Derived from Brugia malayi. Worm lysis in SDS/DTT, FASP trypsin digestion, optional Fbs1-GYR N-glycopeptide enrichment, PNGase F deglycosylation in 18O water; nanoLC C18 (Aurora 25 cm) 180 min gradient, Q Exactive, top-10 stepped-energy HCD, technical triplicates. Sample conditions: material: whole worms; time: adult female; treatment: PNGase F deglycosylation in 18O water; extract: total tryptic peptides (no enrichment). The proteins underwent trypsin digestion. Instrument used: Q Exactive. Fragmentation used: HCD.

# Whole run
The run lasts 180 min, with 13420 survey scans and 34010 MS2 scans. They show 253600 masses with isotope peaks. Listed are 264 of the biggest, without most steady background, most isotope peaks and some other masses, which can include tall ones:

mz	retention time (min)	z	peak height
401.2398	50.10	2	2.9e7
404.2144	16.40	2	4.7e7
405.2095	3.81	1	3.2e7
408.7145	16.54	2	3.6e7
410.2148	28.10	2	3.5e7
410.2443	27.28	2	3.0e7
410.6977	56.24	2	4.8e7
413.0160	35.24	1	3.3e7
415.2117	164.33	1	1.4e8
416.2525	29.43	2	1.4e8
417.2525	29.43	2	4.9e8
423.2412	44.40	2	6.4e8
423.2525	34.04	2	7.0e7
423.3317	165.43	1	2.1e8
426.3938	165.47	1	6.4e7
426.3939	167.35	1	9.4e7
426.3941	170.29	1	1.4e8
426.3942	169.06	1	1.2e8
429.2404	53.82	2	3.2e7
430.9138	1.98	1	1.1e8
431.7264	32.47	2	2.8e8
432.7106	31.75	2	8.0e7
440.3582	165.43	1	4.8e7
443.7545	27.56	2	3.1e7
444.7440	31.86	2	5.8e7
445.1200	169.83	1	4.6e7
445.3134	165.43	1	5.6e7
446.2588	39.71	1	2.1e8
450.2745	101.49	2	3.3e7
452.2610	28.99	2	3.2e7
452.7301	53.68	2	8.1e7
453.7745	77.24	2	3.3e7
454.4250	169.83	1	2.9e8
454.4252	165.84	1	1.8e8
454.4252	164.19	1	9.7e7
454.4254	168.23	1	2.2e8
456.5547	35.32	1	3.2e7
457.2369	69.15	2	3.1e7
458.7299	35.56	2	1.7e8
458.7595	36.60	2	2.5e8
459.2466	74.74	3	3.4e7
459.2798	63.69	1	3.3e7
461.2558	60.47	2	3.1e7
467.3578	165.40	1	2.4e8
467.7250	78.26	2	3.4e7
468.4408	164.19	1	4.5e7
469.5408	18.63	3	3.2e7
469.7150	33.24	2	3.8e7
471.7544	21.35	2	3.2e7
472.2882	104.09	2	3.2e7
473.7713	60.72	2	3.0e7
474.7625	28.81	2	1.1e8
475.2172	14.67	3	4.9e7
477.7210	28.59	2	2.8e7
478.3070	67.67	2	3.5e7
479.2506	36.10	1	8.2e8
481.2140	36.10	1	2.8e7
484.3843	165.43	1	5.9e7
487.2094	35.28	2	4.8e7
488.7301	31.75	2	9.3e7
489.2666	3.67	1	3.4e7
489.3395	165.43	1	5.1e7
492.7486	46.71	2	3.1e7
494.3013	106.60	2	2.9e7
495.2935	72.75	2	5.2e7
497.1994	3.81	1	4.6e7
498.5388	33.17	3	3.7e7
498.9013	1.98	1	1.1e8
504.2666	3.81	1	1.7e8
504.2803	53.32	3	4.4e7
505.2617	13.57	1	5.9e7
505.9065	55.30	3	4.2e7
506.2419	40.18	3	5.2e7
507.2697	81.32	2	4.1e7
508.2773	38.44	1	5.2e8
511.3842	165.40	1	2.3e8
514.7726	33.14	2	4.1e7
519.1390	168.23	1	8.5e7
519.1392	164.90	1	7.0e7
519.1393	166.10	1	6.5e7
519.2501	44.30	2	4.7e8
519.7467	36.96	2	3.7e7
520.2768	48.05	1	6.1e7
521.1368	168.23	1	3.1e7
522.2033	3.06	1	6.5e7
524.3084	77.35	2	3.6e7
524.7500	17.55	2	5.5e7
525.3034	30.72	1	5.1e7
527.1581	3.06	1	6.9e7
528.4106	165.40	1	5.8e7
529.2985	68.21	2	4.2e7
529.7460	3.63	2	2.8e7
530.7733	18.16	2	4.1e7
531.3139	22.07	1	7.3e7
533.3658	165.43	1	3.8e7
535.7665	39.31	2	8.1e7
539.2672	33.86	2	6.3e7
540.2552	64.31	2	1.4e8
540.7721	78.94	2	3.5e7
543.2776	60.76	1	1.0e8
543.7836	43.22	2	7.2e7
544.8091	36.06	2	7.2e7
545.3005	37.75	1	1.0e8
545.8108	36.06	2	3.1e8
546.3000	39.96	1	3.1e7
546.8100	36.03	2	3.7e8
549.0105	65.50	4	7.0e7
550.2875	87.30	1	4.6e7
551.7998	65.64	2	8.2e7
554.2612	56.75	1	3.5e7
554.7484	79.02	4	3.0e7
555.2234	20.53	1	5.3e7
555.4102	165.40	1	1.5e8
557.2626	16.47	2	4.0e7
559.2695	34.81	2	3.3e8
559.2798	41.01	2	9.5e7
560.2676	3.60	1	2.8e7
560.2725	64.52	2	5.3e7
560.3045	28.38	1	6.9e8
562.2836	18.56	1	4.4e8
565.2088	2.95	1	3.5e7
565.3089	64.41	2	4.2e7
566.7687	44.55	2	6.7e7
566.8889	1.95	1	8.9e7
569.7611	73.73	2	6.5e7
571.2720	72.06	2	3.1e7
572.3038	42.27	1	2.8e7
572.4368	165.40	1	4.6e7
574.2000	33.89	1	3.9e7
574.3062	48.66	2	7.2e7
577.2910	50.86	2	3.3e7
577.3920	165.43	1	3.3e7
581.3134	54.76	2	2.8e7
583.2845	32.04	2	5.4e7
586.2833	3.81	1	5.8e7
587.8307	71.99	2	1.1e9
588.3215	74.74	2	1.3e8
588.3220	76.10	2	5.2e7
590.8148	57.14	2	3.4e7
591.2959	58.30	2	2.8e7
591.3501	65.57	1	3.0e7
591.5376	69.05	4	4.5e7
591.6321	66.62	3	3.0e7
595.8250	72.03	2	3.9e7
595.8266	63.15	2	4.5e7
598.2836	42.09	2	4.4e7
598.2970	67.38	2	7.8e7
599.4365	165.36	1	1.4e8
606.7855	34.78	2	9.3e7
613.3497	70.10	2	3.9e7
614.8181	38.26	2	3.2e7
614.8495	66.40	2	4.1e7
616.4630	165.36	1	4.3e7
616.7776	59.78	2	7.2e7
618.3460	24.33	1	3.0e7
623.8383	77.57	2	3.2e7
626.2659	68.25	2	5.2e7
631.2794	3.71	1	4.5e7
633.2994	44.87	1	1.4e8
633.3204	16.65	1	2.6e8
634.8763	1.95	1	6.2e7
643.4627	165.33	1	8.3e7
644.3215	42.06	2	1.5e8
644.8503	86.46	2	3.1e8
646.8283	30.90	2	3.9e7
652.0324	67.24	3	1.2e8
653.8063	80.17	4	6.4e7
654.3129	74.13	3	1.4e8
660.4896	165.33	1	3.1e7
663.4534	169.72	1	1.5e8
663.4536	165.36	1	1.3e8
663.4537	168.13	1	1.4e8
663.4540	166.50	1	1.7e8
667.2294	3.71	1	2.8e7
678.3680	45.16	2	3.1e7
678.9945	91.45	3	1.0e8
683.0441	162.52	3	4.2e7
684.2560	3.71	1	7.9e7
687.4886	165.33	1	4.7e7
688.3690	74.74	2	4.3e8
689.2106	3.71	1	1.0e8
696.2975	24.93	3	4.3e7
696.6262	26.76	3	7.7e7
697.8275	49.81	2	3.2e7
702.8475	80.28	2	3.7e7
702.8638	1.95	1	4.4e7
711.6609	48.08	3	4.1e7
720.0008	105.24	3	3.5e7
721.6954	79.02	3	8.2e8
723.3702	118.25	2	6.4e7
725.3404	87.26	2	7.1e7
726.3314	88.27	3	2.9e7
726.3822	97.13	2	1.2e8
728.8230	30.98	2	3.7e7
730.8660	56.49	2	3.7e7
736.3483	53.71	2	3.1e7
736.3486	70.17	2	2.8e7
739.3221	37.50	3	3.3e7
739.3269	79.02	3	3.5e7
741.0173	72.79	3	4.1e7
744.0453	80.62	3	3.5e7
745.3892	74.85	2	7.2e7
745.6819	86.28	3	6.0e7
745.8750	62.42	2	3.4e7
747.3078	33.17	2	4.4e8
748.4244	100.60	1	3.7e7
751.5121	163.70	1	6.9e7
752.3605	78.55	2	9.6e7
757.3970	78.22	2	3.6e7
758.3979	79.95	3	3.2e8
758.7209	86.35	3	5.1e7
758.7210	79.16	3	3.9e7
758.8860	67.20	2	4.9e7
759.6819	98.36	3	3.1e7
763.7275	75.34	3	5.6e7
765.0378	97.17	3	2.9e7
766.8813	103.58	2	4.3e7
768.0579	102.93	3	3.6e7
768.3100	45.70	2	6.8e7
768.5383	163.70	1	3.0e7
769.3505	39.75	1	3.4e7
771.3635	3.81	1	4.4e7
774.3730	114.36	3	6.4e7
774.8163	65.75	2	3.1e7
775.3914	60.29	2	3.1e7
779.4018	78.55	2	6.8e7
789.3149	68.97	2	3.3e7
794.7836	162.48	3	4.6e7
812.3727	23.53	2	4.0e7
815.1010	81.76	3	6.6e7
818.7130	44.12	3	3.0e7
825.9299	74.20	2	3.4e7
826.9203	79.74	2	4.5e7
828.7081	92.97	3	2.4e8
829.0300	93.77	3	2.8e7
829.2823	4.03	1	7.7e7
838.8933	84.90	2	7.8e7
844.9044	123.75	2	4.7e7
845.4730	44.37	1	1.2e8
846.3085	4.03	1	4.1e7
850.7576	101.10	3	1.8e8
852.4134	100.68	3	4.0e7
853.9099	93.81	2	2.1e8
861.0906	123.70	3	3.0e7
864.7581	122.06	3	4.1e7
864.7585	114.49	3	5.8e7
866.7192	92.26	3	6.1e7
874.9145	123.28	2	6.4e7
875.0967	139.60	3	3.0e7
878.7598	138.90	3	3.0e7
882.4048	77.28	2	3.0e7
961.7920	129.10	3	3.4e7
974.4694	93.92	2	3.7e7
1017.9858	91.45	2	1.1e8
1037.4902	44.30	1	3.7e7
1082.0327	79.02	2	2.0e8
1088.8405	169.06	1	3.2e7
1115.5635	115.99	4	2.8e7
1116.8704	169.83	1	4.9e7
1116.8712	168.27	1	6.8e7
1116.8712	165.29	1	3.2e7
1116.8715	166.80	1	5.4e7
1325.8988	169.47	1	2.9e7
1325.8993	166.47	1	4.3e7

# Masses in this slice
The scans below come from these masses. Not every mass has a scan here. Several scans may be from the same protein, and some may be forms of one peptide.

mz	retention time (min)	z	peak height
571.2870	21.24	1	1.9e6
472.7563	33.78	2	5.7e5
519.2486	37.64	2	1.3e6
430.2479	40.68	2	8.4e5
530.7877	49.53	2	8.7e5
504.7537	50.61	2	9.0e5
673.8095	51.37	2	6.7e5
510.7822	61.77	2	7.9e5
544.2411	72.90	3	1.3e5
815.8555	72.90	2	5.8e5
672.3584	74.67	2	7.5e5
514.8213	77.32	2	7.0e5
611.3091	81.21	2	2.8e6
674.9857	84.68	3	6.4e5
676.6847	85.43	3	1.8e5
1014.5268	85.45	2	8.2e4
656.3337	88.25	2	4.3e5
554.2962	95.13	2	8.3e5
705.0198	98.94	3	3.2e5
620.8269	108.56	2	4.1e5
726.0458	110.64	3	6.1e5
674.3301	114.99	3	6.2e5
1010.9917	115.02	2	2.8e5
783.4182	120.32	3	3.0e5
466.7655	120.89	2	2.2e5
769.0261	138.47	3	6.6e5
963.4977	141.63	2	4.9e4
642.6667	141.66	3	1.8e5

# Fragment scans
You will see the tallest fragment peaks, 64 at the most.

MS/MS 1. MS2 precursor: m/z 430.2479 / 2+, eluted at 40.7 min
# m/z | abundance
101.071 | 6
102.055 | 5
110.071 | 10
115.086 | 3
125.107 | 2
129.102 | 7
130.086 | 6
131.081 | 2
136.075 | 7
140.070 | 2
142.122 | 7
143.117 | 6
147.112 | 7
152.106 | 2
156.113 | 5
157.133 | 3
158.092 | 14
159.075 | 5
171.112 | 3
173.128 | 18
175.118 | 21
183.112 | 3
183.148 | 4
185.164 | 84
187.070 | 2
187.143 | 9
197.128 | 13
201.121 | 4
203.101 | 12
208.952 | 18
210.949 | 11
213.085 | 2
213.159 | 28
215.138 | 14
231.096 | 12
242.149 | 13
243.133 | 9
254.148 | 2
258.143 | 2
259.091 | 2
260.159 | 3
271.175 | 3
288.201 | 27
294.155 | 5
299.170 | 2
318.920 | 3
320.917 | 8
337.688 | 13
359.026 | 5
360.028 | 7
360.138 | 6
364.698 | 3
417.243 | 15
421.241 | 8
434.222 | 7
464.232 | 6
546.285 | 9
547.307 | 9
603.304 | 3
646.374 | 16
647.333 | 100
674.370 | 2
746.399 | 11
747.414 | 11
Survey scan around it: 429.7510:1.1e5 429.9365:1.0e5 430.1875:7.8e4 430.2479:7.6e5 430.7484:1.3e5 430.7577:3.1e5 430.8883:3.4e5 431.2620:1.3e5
Fragment assignments:
175.118  y1+
288.201  y2+
417.243  y3+
546.285  y4+
647.333  y5+
746.399  y6+
213.159  b2+
158.092  y1-NH3+
271.175  y2-NH3+
364.698  y6-H2O++
185.164  a2+
421.241  prec-H2O++
173.128  VT-CO internal
183.112  VT-H2O internal
201.121  VT internal
203.101  TE-CO internal
213.085  TE-H2O internal
215.138  EI-CO internal
231.096  TE internal
243.133  EI internal
259.091  EE internal
360.138  TEE internal
102.055  imm E
Proposed sequence: LVTEEIR
Reliability: very high
Source protein: Glycerol-3-phosphate dehydrogenase [NAD(+)] (Bm13970, A0A1I9G4K6)

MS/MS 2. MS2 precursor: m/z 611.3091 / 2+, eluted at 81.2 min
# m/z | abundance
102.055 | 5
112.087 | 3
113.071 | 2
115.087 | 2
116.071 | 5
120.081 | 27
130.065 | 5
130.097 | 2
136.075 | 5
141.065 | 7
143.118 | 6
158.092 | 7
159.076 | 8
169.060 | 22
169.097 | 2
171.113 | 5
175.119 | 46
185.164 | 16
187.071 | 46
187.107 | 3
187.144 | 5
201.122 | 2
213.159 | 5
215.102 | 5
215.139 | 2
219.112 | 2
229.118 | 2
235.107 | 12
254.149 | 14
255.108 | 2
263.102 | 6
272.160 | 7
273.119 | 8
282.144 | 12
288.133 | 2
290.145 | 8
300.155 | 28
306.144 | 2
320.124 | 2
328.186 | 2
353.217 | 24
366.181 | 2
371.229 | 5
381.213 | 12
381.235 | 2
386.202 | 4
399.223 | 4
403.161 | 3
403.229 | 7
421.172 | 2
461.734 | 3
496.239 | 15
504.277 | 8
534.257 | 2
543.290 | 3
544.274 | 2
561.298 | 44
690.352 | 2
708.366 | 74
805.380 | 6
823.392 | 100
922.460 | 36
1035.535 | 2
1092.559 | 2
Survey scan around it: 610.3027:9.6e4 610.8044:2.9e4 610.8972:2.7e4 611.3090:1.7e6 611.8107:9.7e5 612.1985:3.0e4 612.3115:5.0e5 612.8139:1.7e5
Fragment assignments:
175.119  y1+
290.145  y2+
403.229  y3+
504.277  y4+
561.298  y5+
708.366  y6+
823.392  y7+
922.460  y8+
461.734  y8++
1035.535  y9+
1092.559  y10+
187.071  b2+
300.155  b3+
399.223  b4+
158.092  y1-NH3+
273.119  y2-NH3+
386.202  y3-NH3+
543.290  y5-H2O+
544.274  y5-NH3+
690.352  y6-H2O+
805.380  y7-H2O+
169.060  b2-H2O+
282.144  b3-H2O+
381.213  b4-H2O+
496.239  b5-H2O+
102.055  a1+
159.076  a2+
272.160  a3+
371.229  a4+
143.118  GL-CO internal
171.113  GL internal
185.164  LV-CO internal
187.107  VD-CO internal
187.144  TL-CO internal
201.122  LD-CO internal
213.159  LV internal
215.102  VD internal
215.139  TL internal
229.118  LD internal
235.107  DF-CO internal
263.102  DF internal
288.133  FGT-H2O internal
306.144  FGT internal
320.124  DFG internal
328.186  LVD internal
421.172  DFGT internal
112.087  imm R-NH3
120.081  imm F
Proposed sequence: EGLVDFGTLDR
Reliability: very high
Source protein: BMA-TAG-18 (Bma-tag-18, A0A0J9XTB8)

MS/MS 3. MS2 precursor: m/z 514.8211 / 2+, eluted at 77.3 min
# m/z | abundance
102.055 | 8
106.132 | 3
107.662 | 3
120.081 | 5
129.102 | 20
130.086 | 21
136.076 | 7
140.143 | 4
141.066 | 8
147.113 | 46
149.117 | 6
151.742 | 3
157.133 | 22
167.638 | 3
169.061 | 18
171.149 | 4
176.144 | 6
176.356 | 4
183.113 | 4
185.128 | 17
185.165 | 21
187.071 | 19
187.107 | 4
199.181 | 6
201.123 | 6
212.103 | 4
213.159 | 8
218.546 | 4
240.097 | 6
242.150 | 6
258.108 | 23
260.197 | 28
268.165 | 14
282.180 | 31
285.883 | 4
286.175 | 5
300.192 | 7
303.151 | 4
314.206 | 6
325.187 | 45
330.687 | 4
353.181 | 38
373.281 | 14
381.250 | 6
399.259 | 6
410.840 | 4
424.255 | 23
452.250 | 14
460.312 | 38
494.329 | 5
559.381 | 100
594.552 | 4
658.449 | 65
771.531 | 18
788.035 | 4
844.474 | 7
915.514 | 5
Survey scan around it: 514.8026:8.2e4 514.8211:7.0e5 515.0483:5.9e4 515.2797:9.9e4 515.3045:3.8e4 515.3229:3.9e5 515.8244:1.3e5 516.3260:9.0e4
Fragment assignments:
147.113  y1+
260.197  y2+
373.281  y3+
460.312  y4+
559.381  y5+
658.449  y6+
771.531  y7+
187.071  b2+
258.108  b3+
129.102  y1-H2O+
130.086  y1-NH3+
169.061  b2-H2O+
240.097  b3-H2O+
353.181  b4-H2O+
452.250  b5-H2O+
102.055  a1+
157.133  AL-CO internal
183.113  SL-H2O internal
185.128  AL internal
185.165  LV-CO internal
187.107  VS internal
201.123  SL internal
213.159  LV internal
242.150  GAL internal
268.165  VVS-H2O internal
282.180  VSL-H2O internal
286.175  VVS internal
300.192  VSL internal
314.206  SLI internal
399.259  LVVS internal
Proposed sequence: EGALVVSLIK
Reliability: very high
Source protein: Glycerol-3-phosphate dehydrogenase [NAD(+)] (Bm13970, A0A1I9G4K6)

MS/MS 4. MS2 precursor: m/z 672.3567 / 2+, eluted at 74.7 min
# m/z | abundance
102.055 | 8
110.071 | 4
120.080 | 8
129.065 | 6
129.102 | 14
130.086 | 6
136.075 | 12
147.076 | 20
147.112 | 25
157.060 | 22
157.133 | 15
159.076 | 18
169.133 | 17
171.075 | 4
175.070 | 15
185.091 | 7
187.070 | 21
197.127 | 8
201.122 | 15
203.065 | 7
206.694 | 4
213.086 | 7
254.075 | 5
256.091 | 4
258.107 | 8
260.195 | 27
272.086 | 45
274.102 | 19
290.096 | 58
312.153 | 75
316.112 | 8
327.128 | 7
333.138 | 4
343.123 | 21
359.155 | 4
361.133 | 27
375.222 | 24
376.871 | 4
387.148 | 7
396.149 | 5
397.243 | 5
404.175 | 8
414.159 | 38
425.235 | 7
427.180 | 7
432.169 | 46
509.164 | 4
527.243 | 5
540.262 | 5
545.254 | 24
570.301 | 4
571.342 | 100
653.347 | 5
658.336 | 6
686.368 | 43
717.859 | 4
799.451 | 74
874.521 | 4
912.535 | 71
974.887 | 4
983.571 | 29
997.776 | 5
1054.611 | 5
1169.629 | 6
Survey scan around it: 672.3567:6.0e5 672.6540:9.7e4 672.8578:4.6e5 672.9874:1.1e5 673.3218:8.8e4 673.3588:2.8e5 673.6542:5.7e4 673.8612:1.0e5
Fragment assignments:
147.112  y1+
260.195  y2+
375.222  y3+
571.342  y5+
686.368  y6+
799.451  y7+
912.535  y8+
983.571  y9+
1054.611  y10+
1169.629  y11+
175.070  b2+
290.096  b3+
361.133  b4+
432.169  b5+
545.254  b6+
658.336  b7+
129.102  y1-H2O+
130.086  y1-NH3+
157.060  b2-H2O+
272.086  b3-H2O+
343.123  b4-H2O+
414.159  b5-H2O+
527.243  b6-H2O+
147.076  a2+
333.138  a4+
404.175  a5+
159.076  DA-CO internal
169.133  PV-CO internal
185.091  DP-CO internal
187.070  DA internal
197.127  PV internal
203.065  SD internal
213.086  DP internal
256.091  SDA-H2O internal
258.107  DAA internal
274.102  SDA internal
312.153  DPV internal
425.235  IDPV internal
427.180  DPVD internal
Proposed sequence: SSDAAIIDPVDLK
Reliability: very high
Source protein: hydroxyacylglutathione hydrolase (Bm6299, A0A0H5SB73)

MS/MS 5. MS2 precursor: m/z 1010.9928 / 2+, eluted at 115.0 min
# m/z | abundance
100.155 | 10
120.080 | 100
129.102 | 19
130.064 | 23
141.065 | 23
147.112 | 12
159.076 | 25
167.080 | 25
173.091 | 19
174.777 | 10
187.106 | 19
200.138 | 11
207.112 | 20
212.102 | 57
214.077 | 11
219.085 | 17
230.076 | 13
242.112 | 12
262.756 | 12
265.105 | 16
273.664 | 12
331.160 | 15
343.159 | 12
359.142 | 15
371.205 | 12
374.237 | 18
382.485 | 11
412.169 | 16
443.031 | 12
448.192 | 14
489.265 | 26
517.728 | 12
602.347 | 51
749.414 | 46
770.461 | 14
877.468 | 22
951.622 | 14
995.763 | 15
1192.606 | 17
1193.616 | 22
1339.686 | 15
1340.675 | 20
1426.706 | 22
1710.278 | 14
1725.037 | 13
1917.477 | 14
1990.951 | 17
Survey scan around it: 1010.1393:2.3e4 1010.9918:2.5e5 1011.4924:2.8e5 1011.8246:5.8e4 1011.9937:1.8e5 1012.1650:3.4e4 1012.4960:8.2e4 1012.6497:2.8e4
Fragment assignments:
147.112  y1+
374.237  y3+
489.265  y4+
602.347  y5+
749.414  y6+
877.468  y7+
1192.606  y10+
1339.686  y11+
1426.706  y12+
159.076  b2+
331.160  b4+
129.102  y1-H2O+
141.065  b2-H2O+
212.102  b3-H2O+
173.091  AT internal
230.076  DN internal
343.159  DVQ internal
120.080  imm F
1193.616  y10+ isotope
Proposed sequence: ASATN[+0.9840]FSFTDVQFLDNLK with an M+2 precursor
Reliability: high
Source protein: Fatty-acid and retinol-binding protein 1 (Bm10850, A0A0H5SQ19)

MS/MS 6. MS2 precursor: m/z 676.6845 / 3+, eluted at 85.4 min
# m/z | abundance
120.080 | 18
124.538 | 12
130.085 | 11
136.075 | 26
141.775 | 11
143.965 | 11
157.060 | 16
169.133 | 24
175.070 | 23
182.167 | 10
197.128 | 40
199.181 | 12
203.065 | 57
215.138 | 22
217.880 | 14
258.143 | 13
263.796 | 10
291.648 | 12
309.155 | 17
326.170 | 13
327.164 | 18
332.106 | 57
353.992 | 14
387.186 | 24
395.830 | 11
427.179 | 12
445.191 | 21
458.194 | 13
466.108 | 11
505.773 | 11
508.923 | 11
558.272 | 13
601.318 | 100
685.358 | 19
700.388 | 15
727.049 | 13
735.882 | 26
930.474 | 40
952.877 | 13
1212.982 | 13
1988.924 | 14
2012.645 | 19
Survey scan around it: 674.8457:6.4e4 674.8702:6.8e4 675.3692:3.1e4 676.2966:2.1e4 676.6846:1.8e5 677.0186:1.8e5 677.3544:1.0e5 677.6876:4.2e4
Fragment assignments:
601.318  y5+
700.388  y6+
930.474  y8+
685.358  y12++
735.882  y13++
203.065  b2+
332.106  b3+
445.191  b4+
558.272  b5+
130.085  y1-NH3+
258.143  y2-H2O+
387.186  y3-H2O+
427.179  b4-H2O+
175.070  a2+
169.133  VP-CO internal
197.128  VP internal
215.138  LT internal
309.155  PTQ-H2O internal
326.170  EVP internal
327.164  PTQ internal
Proposed sequence: SDELLTPTQITEVPVEEK
Reliability: high
Source protein: Bm8240 (Bm8240, A0A1I9G8U9)

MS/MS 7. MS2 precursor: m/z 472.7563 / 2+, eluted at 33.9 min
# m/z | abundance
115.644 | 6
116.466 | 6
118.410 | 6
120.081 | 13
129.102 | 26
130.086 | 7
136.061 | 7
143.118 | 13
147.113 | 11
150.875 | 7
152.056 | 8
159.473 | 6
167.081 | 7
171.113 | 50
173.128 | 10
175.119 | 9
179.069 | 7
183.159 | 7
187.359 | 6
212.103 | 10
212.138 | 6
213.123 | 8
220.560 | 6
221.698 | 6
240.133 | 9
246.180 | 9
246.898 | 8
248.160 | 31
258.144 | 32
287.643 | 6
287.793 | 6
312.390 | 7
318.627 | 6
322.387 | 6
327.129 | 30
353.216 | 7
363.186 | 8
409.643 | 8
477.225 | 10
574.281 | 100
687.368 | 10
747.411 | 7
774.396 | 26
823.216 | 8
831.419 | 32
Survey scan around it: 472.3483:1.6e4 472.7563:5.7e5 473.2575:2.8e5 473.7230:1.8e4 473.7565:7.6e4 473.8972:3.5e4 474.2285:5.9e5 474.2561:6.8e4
Fragment assignments:
147.113  y1+
248.160  y2+
363.186  y3+
477.225  y4+
574.281  y5+
287.643  y5++
687.368  y6+
774.396  y7+
831.419  y8+
171.113  b2+
258.144  b3+
129.102  y1-H2O+
130.086  y1-NH3+
240.133  b3-H2O+
353.216  b4-H2O+
143.118  a2+
212.103  PN internal
327.129  PND internal
Proposed sequence: LGSLPNDTK
Reliability: very high
Source protein: hydroxyacylglutathione hydrolase (Bm6299, A0A0H5SB73)

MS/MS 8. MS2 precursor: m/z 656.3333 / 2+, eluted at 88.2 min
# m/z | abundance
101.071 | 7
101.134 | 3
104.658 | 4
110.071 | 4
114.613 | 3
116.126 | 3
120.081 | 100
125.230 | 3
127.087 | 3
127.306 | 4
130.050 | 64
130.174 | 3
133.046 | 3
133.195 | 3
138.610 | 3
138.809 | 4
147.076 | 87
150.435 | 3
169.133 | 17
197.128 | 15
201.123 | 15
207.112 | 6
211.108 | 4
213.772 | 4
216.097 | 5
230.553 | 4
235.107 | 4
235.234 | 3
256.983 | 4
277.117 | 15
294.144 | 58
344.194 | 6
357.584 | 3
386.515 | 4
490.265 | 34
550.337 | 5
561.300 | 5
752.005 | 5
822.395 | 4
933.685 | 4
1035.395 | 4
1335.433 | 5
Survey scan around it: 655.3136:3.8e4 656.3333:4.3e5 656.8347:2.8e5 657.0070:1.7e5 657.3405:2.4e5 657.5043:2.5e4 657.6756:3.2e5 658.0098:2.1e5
Fragment assignments:
147.076  y1+
294.144  y2+
490.265  y4+
561.300  y5+
235.107  b2+
822.395  b8+
130.050  y1-NH3+
277.117  y2-NH3+
207.112  a2+
169.133  PV-CO internal
197.128  PV internal
201.123  SL internal
216.097  SQ internal
344.194  PVF internal
101.071  imm Q
120.081  imm F
Proposed sequence: FSLSQSTAPVFQ
Reliability: moderate
Source protein: Bm7619 (Bm7619, A0A0H5SCY5), if the peptide is right

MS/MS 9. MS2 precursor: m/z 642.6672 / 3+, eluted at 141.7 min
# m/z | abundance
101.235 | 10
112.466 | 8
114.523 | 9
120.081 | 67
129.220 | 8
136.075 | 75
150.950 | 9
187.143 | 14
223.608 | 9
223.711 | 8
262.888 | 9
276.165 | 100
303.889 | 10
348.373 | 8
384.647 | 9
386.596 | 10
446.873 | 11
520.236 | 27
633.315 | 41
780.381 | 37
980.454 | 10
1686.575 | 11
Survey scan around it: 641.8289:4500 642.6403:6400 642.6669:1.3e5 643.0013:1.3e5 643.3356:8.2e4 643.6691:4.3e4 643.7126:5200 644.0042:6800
Fragment assignments:
276.165  y2+
633.315  y5+
780.381  y6+
980.454  y8+
520.236  b5+
120.081  imm F
136.075  imm Y
Proposed sequence: AGYLDVITIAEFIEDTR
Reliability: high
Source protein: DnaJ homolog subfamily C member 10 (Bma-dnj-27, A0A0K0JNY9)

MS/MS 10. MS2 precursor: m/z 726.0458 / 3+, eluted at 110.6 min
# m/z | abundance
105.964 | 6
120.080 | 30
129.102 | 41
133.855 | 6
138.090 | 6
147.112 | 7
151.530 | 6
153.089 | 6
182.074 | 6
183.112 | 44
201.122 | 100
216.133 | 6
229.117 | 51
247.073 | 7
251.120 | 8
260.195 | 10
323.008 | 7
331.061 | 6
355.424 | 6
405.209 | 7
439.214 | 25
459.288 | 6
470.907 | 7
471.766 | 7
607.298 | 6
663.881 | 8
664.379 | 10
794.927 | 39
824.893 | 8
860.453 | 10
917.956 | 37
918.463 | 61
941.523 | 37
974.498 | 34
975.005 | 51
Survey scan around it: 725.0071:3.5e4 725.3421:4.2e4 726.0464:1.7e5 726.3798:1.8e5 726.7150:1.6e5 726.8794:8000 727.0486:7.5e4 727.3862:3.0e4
Fragment assignments:
147.112  y1+
260.195  y2+
941.523  y8+
663.881  y12++
794.927  y14++
860.453  y15++
917.956  y16++
974.498  y17++
229.117  b2+
129.102  y1-H2O+
439.214  b4-H2O+
201.122  a2+
216.133  SK internal
247.073  DM internal
120.080  imm F
664.379  y12++ isotope
918.463  y16++ isotope
975.005  y17++ isotope
Proposed sequence: EVIDMFDGLSKPIQDDILK
Reliability: high
Source protein: Fatty-acid and retinol-binding protein 1 (Bm10850, A0A0H5SQ19)

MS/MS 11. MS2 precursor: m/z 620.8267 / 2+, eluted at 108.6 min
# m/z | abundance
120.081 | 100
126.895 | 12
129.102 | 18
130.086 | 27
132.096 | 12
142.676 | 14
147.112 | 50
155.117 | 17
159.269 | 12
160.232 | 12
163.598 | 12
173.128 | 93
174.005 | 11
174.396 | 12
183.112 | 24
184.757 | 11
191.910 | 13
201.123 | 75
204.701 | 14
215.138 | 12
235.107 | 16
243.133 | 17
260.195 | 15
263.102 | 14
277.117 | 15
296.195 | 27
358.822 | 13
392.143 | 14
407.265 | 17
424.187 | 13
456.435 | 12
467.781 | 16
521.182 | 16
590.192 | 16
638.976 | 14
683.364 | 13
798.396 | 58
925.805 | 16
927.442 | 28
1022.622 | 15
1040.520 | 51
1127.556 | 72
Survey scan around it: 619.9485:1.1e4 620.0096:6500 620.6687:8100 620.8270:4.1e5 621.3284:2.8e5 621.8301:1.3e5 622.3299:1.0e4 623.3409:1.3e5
Fragment assignments:
147.112  y1+
260.195  y2+
407.265  y3+
683.364  y5+
798.396  y6+
927.442  y7+
1040.520  y8+
1127.556  y9+
201.123  b2+
129.102  y1-H2O+
130.086  y1-NH3+
183.112  b2-H2O+
296.195  b3-H2O+
173.128  a2+
215.138  LE-CO internal
235.107  DF-CO internal
243.133  LE internal
263.102  DF internal
277.117  FE internal
392.143  EDF internal
424.187  FEF internal
521.182  EDFE internal
120.081  imm F
Proposed sequence: ISLEDFEFLK
Reliability: very high
Source protein: non-specific serine/threonine protein kinase (Bma-akt-1, A0A4E9FQ43)

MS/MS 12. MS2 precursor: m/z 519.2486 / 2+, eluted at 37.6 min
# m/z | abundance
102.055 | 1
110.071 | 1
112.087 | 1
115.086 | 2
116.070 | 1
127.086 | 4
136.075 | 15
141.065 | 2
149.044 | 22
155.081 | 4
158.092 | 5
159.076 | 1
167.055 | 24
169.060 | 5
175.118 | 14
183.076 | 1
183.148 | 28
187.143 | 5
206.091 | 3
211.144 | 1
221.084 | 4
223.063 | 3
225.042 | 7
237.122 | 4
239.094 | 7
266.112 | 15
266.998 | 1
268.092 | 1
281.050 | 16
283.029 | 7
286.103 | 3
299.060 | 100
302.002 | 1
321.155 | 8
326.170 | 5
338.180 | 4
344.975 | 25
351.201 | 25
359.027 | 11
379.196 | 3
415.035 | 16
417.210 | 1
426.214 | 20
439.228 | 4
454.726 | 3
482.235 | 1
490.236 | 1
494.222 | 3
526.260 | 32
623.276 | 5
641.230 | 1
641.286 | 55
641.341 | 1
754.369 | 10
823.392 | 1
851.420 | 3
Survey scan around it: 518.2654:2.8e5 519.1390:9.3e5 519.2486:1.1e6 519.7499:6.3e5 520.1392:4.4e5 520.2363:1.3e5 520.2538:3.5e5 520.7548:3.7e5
Fragment assignments:
175.118  y1+
338.180  y2+
439.228  y3+
526.260  y4+
641.286  y5+
754.369  y6+
851.420  y7+
426.214  y7++
454.726  y8++
158.092  y1-NH3+
321.155  y2-NH3+
623.276  y5-H2O+
417.210  y7-H2O++
169.060  b2-H2O+
266.112  b3-H2O+
379.196  b4-H2O+
494.222  b5-H2O+
102.055  a1+
159.076  a2+
326.170  PID internal
112.087  imm R-NH3
136.075  imm Y
Proposed sequence: EGPIDSTYR
Reliability: very high
Source protein: Bm8240 (Bm8240, A0A1I9G8U9)

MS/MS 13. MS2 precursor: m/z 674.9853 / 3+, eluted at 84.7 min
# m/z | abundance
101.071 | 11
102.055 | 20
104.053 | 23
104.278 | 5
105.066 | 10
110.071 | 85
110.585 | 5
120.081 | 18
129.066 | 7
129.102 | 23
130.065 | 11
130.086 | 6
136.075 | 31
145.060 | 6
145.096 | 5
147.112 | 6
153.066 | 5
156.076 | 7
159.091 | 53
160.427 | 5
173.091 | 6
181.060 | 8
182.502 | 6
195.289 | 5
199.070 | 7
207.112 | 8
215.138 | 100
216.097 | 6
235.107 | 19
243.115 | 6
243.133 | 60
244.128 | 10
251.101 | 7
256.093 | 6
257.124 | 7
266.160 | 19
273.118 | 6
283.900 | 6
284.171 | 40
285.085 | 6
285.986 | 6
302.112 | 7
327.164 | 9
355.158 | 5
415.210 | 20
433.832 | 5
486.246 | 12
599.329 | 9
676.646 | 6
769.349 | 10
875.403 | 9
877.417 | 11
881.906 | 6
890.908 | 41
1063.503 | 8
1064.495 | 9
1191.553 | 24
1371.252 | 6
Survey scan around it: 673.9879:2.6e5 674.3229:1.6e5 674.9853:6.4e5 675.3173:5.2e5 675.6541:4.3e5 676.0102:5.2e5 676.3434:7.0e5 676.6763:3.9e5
Fragment assignments:
147.112  y1+
284.171  y2+
415.210  y3+
599.329  y5+
877.417  y7+
1063.503  y8+
1191.553  y10+
769.349  y13++
890.908  y16++
243.133  b2+
486.246  b5+
129.102  y1-H2O+
130.086  y1-NH3+
266.160  y2-H2O+
881.906  y16-H2O++
215.138  a2+
129.066  GA internal
145.060  SG internal
216.097  SQ internal
244.128  SGV internal
257.124  QGA internal
273.118  SQG internal
302.112  WD internal
101.071  imm Q
102.055  imm E
104.053  imm M
110.071  imm H
136.075  imm Y
159.091  imm W
Proposed sequence: LESGVMSQGAWDYLAMHK
Reliability: very high
Source protein: Bm7619 (Bm7619, A0A0H5SCY5)

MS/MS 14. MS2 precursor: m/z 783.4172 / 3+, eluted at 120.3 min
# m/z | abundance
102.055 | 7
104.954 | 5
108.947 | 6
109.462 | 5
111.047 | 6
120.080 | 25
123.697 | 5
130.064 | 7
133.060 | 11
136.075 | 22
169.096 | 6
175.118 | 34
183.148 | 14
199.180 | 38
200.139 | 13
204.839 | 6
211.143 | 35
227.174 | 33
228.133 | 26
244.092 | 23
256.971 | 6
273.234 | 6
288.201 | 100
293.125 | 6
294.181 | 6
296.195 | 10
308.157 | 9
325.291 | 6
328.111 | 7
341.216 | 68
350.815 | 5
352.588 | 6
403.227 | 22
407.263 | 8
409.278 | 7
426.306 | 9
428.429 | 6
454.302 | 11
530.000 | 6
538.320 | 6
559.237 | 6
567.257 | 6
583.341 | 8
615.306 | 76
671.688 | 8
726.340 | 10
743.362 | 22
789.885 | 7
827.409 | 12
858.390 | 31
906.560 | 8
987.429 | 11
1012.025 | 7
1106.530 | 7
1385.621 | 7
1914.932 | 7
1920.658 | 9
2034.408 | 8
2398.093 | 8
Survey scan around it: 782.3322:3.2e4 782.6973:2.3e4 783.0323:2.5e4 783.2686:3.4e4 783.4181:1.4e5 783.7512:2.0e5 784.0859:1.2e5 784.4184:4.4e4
Fragment assignments:
175.118  y1+
288.201  y2+
403.227  y3+
615.306  y5+
308.157  y5++
743.362  y6+
858.390  y7+
987.429  y8+
227.174  b2+
341.216  b3+
454.302  b4+
906.560  b8+
726.340  y6-NH3+
199.180  a2+
426.306  a4+
183.148  PL-CO internal
200.139  LN-CO internal
211.143  PL internal
228.133  LN internal
244.092  DQ internal
328.111  PDD internal
538.320  PLLVD internal
102.055  imm E
Proposed sequence: LLNLIEPLLVDQEDQPDDLR
Reliability: very high
Source protein: Vacuolar protein sorting-associated protein 35 (bma-vps-35, A0A0K0JFE5)

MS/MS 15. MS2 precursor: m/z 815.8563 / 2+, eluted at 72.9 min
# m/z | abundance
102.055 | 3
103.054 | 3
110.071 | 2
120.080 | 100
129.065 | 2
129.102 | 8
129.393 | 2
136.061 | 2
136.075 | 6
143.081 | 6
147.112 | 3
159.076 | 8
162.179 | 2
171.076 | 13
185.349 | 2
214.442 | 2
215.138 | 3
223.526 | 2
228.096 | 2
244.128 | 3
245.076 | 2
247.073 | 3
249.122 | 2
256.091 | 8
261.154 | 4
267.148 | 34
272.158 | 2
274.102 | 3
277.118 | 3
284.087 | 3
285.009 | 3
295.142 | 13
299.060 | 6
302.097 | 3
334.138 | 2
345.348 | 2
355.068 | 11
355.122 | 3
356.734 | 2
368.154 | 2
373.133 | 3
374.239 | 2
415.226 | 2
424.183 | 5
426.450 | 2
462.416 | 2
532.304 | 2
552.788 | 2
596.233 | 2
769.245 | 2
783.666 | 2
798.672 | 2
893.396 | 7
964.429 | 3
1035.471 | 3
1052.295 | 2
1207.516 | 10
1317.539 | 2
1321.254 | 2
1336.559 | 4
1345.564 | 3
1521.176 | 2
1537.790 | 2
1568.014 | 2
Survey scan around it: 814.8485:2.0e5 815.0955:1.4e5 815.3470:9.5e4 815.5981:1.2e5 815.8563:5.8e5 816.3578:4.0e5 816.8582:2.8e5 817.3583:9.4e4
Fragment assignments:
147.112  y1+
261.154  y2+
374.239  y3+
532.304  y5+
893.396  y8+
964.429  y9+
1035.471  y10+
1207.516  y12+
1336.559  y13+
295.142  b2+
424.183  b3+
596.233  b5+
129.102  y1-H2O+
244.128  y2-NH3+
267.148  a2+
143.081  AA internal
159.076  SA internal
247.073  DM internal
249.122  FE-CO internal
256.091  DSA-H2O internal
272.158  SAL internal
274.102  DSA internal
277.118  FE internal
284.087  EGD-H2O internal
302.097  EGD internal
334.138  FEG internal
373.133  EGDA internal
102.055  imm E
120.080  imm F
Proposed sequence: FFEGDAADMDSALNK
Reliability: very high
Source protein: hydroxyacylglutathione hydrolase (Bm6299, A0A0H5SB73)

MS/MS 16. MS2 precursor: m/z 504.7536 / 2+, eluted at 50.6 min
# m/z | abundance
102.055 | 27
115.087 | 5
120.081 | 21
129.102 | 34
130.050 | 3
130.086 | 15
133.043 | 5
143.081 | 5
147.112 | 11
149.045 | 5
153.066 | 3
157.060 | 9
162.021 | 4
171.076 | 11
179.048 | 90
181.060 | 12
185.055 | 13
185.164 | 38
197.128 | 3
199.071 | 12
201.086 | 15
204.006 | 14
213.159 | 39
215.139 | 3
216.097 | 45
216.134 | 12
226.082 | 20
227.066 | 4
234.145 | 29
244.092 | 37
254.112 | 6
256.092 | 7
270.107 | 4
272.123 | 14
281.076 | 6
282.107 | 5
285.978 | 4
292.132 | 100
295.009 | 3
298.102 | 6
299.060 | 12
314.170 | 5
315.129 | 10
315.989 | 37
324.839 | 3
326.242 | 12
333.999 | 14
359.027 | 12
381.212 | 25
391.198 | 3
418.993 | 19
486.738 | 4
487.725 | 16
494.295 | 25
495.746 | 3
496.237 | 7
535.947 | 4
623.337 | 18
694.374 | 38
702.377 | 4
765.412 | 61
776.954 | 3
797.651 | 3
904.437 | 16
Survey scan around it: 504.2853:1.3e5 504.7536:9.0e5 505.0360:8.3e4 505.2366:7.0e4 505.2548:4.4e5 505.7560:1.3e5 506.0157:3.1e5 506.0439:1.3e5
Fragment assignments:
147.112  y1+
234.145  y2+
381.212  y3+
494.295  y4+
623.337  y5+
694.374  y6+
765.412  y7+
244.092  b2+
315.129  b3+
129.102  y1-H2O+
130.086  y1-NH3+
216.134  y2-H2O+
226.082  b2-H2O+
227.066  b2-NH3+
298.102  b3-NH3+
216.097  a2+
495.746  prec-H2O++
496.237  prec-NH3++
254.112  EAA-H2O internal
272.123  EAA internal
314.170  AEL internal
102.055  imm E
120.081  imm F
Proposed sequence: NEAAELFSK
Reliability: very high
Source protein: Fatty-acid and retinol-binding protein 1 (Bm10850, A0A0H5SQ19)

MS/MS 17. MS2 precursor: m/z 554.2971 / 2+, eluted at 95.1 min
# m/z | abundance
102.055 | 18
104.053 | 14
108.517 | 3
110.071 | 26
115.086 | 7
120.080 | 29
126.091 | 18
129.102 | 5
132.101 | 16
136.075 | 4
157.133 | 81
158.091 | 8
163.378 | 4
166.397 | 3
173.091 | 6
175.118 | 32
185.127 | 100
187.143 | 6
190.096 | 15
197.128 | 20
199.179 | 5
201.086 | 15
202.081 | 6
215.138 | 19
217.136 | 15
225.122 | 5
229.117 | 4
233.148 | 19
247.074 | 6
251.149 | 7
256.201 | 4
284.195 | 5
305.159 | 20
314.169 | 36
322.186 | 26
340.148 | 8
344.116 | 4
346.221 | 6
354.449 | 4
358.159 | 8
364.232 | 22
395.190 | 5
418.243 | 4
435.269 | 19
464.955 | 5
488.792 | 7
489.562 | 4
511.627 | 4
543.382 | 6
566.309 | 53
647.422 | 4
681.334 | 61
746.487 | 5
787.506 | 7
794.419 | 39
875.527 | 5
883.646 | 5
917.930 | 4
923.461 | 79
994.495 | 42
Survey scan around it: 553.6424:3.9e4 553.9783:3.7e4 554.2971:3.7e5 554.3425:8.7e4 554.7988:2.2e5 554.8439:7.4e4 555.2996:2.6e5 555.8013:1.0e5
Fragment assignments:
175.118  y1+
322.186  y2+
435.269  y3+
566.309  y4+
681.334  y5+
794.419  y6+
923.461  y7+
994.495  y8+
185.127  b2+
314.169  b3+
158.091  y1-NH3+
305.159  y2-NH3+
418.243  y3-NH3+
157.133  a2+
173.091  AE-CO internal
201.086  AE internal
229.117  LD internal
247.074  DM internal
340.148  ELD-H2O internal
358.159  ELD internal
102.055  imm E
104.053  imm M
120.080  imm F
Proposed sequence: LAELDMIFR
Reliability: very high
Source protein: Fatty-acid and retinol-binding protein 1 (Bm10850, A0A0H5SQ19)

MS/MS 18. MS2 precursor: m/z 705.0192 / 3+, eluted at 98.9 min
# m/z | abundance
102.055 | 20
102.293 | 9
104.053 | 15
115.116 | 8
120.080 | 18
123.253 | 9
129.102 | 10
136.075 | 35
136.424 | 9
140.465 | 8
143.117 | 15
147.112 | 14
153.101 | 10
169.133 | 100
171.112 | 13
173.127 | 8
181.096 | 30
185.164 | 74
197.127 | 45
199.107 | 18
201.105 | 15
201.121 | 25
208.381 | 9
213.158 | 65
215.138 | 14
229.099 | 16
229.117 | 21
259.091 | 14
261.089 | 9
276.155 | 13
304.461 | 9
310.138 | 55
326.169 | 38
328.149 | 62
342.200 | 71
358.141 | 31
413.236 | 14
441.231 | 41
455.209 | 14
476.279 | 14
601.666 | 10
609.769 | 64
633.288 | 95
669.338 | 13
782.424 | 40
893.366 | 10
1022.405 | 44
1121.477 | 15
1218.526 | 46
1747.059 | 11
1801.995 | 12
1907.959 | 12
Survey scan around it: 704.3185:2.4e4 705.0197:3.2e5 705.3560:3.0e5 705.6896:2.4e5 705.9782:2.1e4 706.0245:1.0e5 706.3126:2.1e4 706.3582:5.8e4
Fragment assignments:
147.112  y1+
276.155  y2+
633.288  y5+
893.366  y7+
1022.405  y8+
1121.477  y9+
1218.526  y10+
609.769  y10++
213.158  b2+
342.200  b3+
782.424  b7+
129.102  y1-H2O+
185.164  a2+
169.133  PV-CO internal
171.112  PT-CO internal
181.096  PT-H2O internal
197.127  PV internal
199.107  PT internal
201.105  MP-CO internal
201.121  VE-CO internal
229.099  MP internal
229.117  VE internal
259.091  EE internal
261.089  EM internal
310.138  PTE-H2O internal
326.169  PVE internal
328.149  PTE internal
358.141  EMP internal
441.231  EIPT internal
455.209  PVEE internal
102.055  imm E
104.053  imm M
Proposed sequence: IVEIPTEIPVEEMPMEEK
Reliability: very high
Source protein: Bm8240 (Bm8240, A0A1I9G8U9)

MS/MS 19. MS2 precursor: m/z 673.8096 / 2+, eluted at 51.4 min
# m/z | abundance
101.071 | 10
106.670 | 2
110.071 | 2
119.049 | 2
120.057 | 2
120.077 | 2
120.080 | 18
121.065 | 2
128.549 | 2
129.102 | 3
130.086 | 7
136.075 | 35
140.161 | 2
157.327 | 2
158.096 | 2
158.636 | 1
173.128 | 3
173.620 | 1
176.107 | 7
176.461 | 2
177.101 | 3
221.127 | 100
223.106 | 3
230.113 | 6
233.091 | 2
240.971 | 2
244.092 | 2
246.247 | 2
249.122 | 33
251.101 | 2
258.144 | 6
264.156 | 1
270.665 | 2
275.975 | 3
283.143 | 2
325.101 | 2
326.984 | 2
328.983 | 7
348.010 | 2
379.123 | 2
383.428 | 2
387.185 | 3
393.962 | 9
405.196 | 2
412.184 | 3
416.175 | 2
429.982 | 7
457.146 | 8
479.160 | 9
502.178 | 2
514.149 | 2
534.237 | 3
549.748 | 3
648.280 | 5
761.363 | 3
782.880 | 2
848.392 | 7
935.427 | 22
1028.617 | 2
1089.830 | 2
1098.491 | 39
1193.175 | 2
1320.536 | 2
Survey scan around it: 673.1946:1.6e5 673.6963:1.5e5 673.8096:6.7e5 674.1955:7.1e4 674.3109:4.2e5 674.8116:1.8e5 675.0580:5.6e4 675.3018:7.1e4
Fragment assignments:
405.196  y3+
534.237  y4+
648.280  y5+
761.363  y6+
848.392  y7+
935.427  y8+
1098.491  y9+
549.748  y9++
249.122  b2+
412.184  b3+
129.102  y1-H2O+
130.086  y1-NH3+
258.144  y2-H2O+
387.185  y3-H2O+
221.127  a2+
223.106  YS-CO internal
233.091  YS-H2O internal
244.092  NE internal
251.101  YS internal
502.178  NEEE internal
120.080  imm F
136.075  imm Y
Proposed sequence: TFYSSLNEEEK
Reliability: very high
Source protein: Fatty-acid and retinol-binding protein 1 (Bm10850, A0A0H5SQ19)

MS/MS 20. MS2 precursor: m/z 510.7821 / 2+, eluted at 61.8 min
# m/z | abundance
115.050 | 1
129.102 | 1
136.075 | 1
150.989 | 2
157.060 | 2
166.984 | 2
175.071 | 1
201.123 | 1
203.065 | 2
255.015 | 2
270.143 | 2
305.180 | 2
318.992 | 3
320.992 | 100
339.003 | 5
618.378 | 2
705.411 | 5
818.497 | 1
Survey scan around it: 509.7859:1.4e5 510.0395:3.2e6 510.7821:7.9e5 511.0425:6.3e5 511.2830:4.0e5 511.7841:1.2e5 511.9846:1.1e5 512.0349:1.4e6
Fragment assignments:
305.180  y3+
618.378  y6+
705.411  y7+
818.497  y8+
203.065  b2+
129.102  y1-H2O+
175.071  a2+
Proposed sequence: SDISSLIGTK
Reliability: high
Source protein: Bm7619 (Bm7619, A0A0H5SCY5)

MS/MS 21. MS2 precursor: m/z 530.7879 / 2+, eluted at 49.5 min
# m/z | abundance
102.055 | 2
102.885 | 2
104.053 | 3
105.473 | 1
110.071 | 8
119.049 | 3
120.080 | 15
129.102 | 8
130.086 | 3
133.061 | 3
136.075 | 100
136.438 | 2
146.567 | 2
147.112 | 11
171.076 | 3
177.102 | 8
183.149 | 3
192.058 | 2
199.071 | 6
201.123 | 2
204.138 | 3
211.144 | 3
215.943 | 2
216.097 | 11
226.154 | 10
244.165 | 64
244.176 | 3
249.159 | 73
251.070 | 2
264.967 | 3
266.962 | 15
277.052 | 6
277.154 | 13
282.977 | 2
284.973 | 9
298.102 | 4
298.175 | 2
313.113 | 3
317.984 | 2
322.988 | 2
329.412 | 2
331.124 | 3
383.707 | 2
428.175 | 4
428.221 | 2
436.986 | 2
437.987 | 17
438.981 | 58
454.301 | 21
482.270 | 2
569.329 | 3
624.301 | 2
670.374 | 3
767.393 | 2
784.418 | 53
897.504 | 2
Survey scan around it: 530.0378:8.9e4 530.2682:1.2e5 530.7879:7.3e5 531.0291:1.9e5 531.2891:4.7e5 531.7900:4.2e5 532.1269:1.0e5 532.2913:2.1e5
Fragment assignments:
147.112  y1+
244.165  y2+
454.301  y4+
569.329  y5+
670.374  y6+
784.418  y7+
897.504  y8+
277.154  b2+
129.102  y1-H2O+
130.086  y1-NH3+
226.154  y2-H2O+
767.393  y7-NH3+
383.707  y7-H2O++
249.159  a2+
183.149  PI-CO internal
211.144  PI internal
216.097  NT internal
313.113  NTD-H2O internal
331.124  NTD internal
428.175  NTDP internal
136.075  imm Y
Proposed sequence: YINTDPIPK
Reliability: very high
Source protein: BMA-TAG-18 (Bma-tag-18, A0A0J9XTB8)

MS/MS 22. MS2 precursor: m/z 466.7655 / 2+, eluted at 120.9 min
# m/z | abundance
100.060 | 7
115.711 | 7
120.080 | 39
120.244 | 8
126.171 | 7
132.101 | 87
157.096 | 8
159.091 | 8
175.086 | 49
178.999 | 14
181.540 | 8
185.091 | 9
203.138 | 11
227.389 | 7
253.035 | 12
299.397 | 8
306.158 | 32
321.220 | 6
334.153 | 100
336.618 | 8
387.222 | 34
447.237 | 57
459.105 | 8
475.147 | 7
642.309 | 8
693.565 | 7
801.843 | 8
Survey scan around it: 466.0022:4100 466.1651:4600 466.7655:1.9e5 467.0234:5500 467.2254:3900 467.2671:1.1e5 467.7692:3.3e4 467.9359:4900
Fragment assignments:
132.101  y1+
203.138  y2+
387.222  y4+
334.153  b2+
447.237  b3+
306.158  a2+
157.096  PS-CO internal
185.091  PS internal
120.080  imm F
159.091  imm W
Proposed sequence: FWIVPSAL
Reliability: very high
Source protein: BMA-TAG-18 (Bma-tag-18, A0A0J9XTB8)

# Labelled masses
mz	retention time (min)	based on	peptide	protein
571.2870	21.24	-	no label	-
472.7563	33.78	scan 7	LGSLPNDTK	hydroxyacylglutathione hydrolase (A0A0H5SB73)
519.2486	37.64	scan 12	EGPIDSTYR	Bm8240 (A0A1I9G8U9)
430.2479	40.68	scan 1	LVTEEIR	Glycerol-3-phosphate dehydrogenase [NAD(+)] (A0A1I9G4K6)
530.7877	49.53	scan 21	YINTDPIPK	Bma-tag-18
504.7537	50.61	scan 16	NEAAELFSK	Fatty-acid and retinol-binding protein 1 (A0A0H5SQ19)
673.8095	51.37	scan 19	TFYSSLNEEEK	Fatty-acid and retinol-binding protein 1 (A0A0H5SQ19)
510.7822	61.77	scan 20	SDISSLIGTK	Bm7619 (A0A0H5SCY5)
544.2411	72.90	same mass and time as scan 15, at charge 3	FFEGDAADMDSALNK	hydroxyacylglutathione hydrolase (A0A0H5SB73)
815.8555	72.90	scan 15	FFEGDAADMDSALNK	hydroxyacylglutathione hydrolase (A0A0H5SB73)
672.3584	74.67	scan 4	SSDAAIIDPVDLK	hydroxyacylglutathione hydrolase (A0A0H5SB73)
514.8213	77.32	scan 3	EGALVVSLIK	Glycerol-3-phosphate dehydrogenase [NAD(+)] (A0A1I9G4K6)
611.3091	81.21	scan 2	EGLVDFGTLDR	Bma-tag-18
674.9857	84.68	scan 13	LESGVMSQGAWDYLAMHK	Bm7619 (A0A0H5SCY5)
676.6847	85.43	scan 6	SDELLTPTQITEVPVEEK	Bm8240 (A0A1I9G8U9)
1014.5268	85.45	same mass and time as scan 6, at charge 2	SDELLTPTQITEVPVEEK	Bm8240 (A0A1I9G8U9)
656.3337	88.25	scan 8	FSLSQSTAPVFQ (uncertain)	Bm7619 (A0A0H5SCY5), if the peptide is right
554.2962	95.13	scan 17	LAELDMIFR	Fatty-acid and retinol-binding protein 1 (A0A0H5SQ19)
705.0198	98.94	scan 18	IVEIPTEIPVEEMPMEEK	Bm8240 (A0A1I9G8U9)
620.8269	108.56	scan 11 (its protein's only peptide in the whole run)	ISLEDFEFLK	Bma-akt-1 (rests on one peptide)
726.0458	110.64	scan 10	EVIDMFDGLSKPIQDDILK	Fatty-acid and retinol-binding protein 1 (A0A0H5SQ19)
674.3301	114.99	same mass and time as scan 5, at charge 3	ASATN[+0.9840]FSFTDVQFLDNLK with an M+2 precursor	Fatty-acid and retinol-binding protein 1 (A0A0H5SQ19)
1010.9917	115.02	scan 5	ASATN[+0.9840]FSFTDVQFLDNLK with an M+2 precursor	Fatty-acid and retinol-binding protein 1 (A0A0H5SQ19)
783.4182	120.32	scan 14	LLNLIEPLLVDQEDQPDDLR	bma-vps-35
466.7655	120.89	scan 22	FWIVPSAL	Bma-tag-18
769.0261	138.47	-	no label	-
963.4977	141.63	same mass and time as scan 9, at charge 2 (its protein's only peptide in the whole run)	AGYLDVITIAEFIEDTR	Bma-dnj-27 (rests on one peptide)
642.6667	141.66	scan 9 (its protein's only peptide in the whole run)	AGYLDVITIAEFIEDTR	Bma-dnj-27 (rests on one peptide)

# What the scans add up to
- Scans 1 and 3: 2 peptides of Glycerol-3-phosphate dehydrogenase [NAD(+)] (Bm13970, A0A1I9G4K6). These scans cover residues 133-142 and 155-161 of its 367 residues.
- Scans 2, 21 and 22: 3 peptides of BMA-TAG-18 (Bma-tag-18, A0A0J9XTB8). These scans cover residues 88-96 and 156-174 of its 201 residues.
- Scans 4, 7 and 15: 3 peptides of hydroxyacylglutathione hydrolase (Bm6299, A0A0H5SB73). These scans cover residues 43-55, 163-177 and 179-187 of its 277 residues.
- Scans 5, 10, 16, 17 and 19: 5 peptides of Fatty-acid and retinol-binding protein 1 (Bm10850, A0A0H5SQ19). These scans cover residues 30-40, 49-75, 127-145 and 166-174 of its 411 residues.
- Scans 6, 12 and 18: 3 peptides of Bm8240 (Bm8240, A0A1I9G8U9). These scans cover residues 73-90, 118-126 and 226-243 of its 790 residues.
- Scans 13 and 20: 2 peptides of Bm7619 (Bm7619, A0A0H5SCY5). These scans cover residues 158-175 and 211-220 of its 323 residues. Scan 8 may belong here too.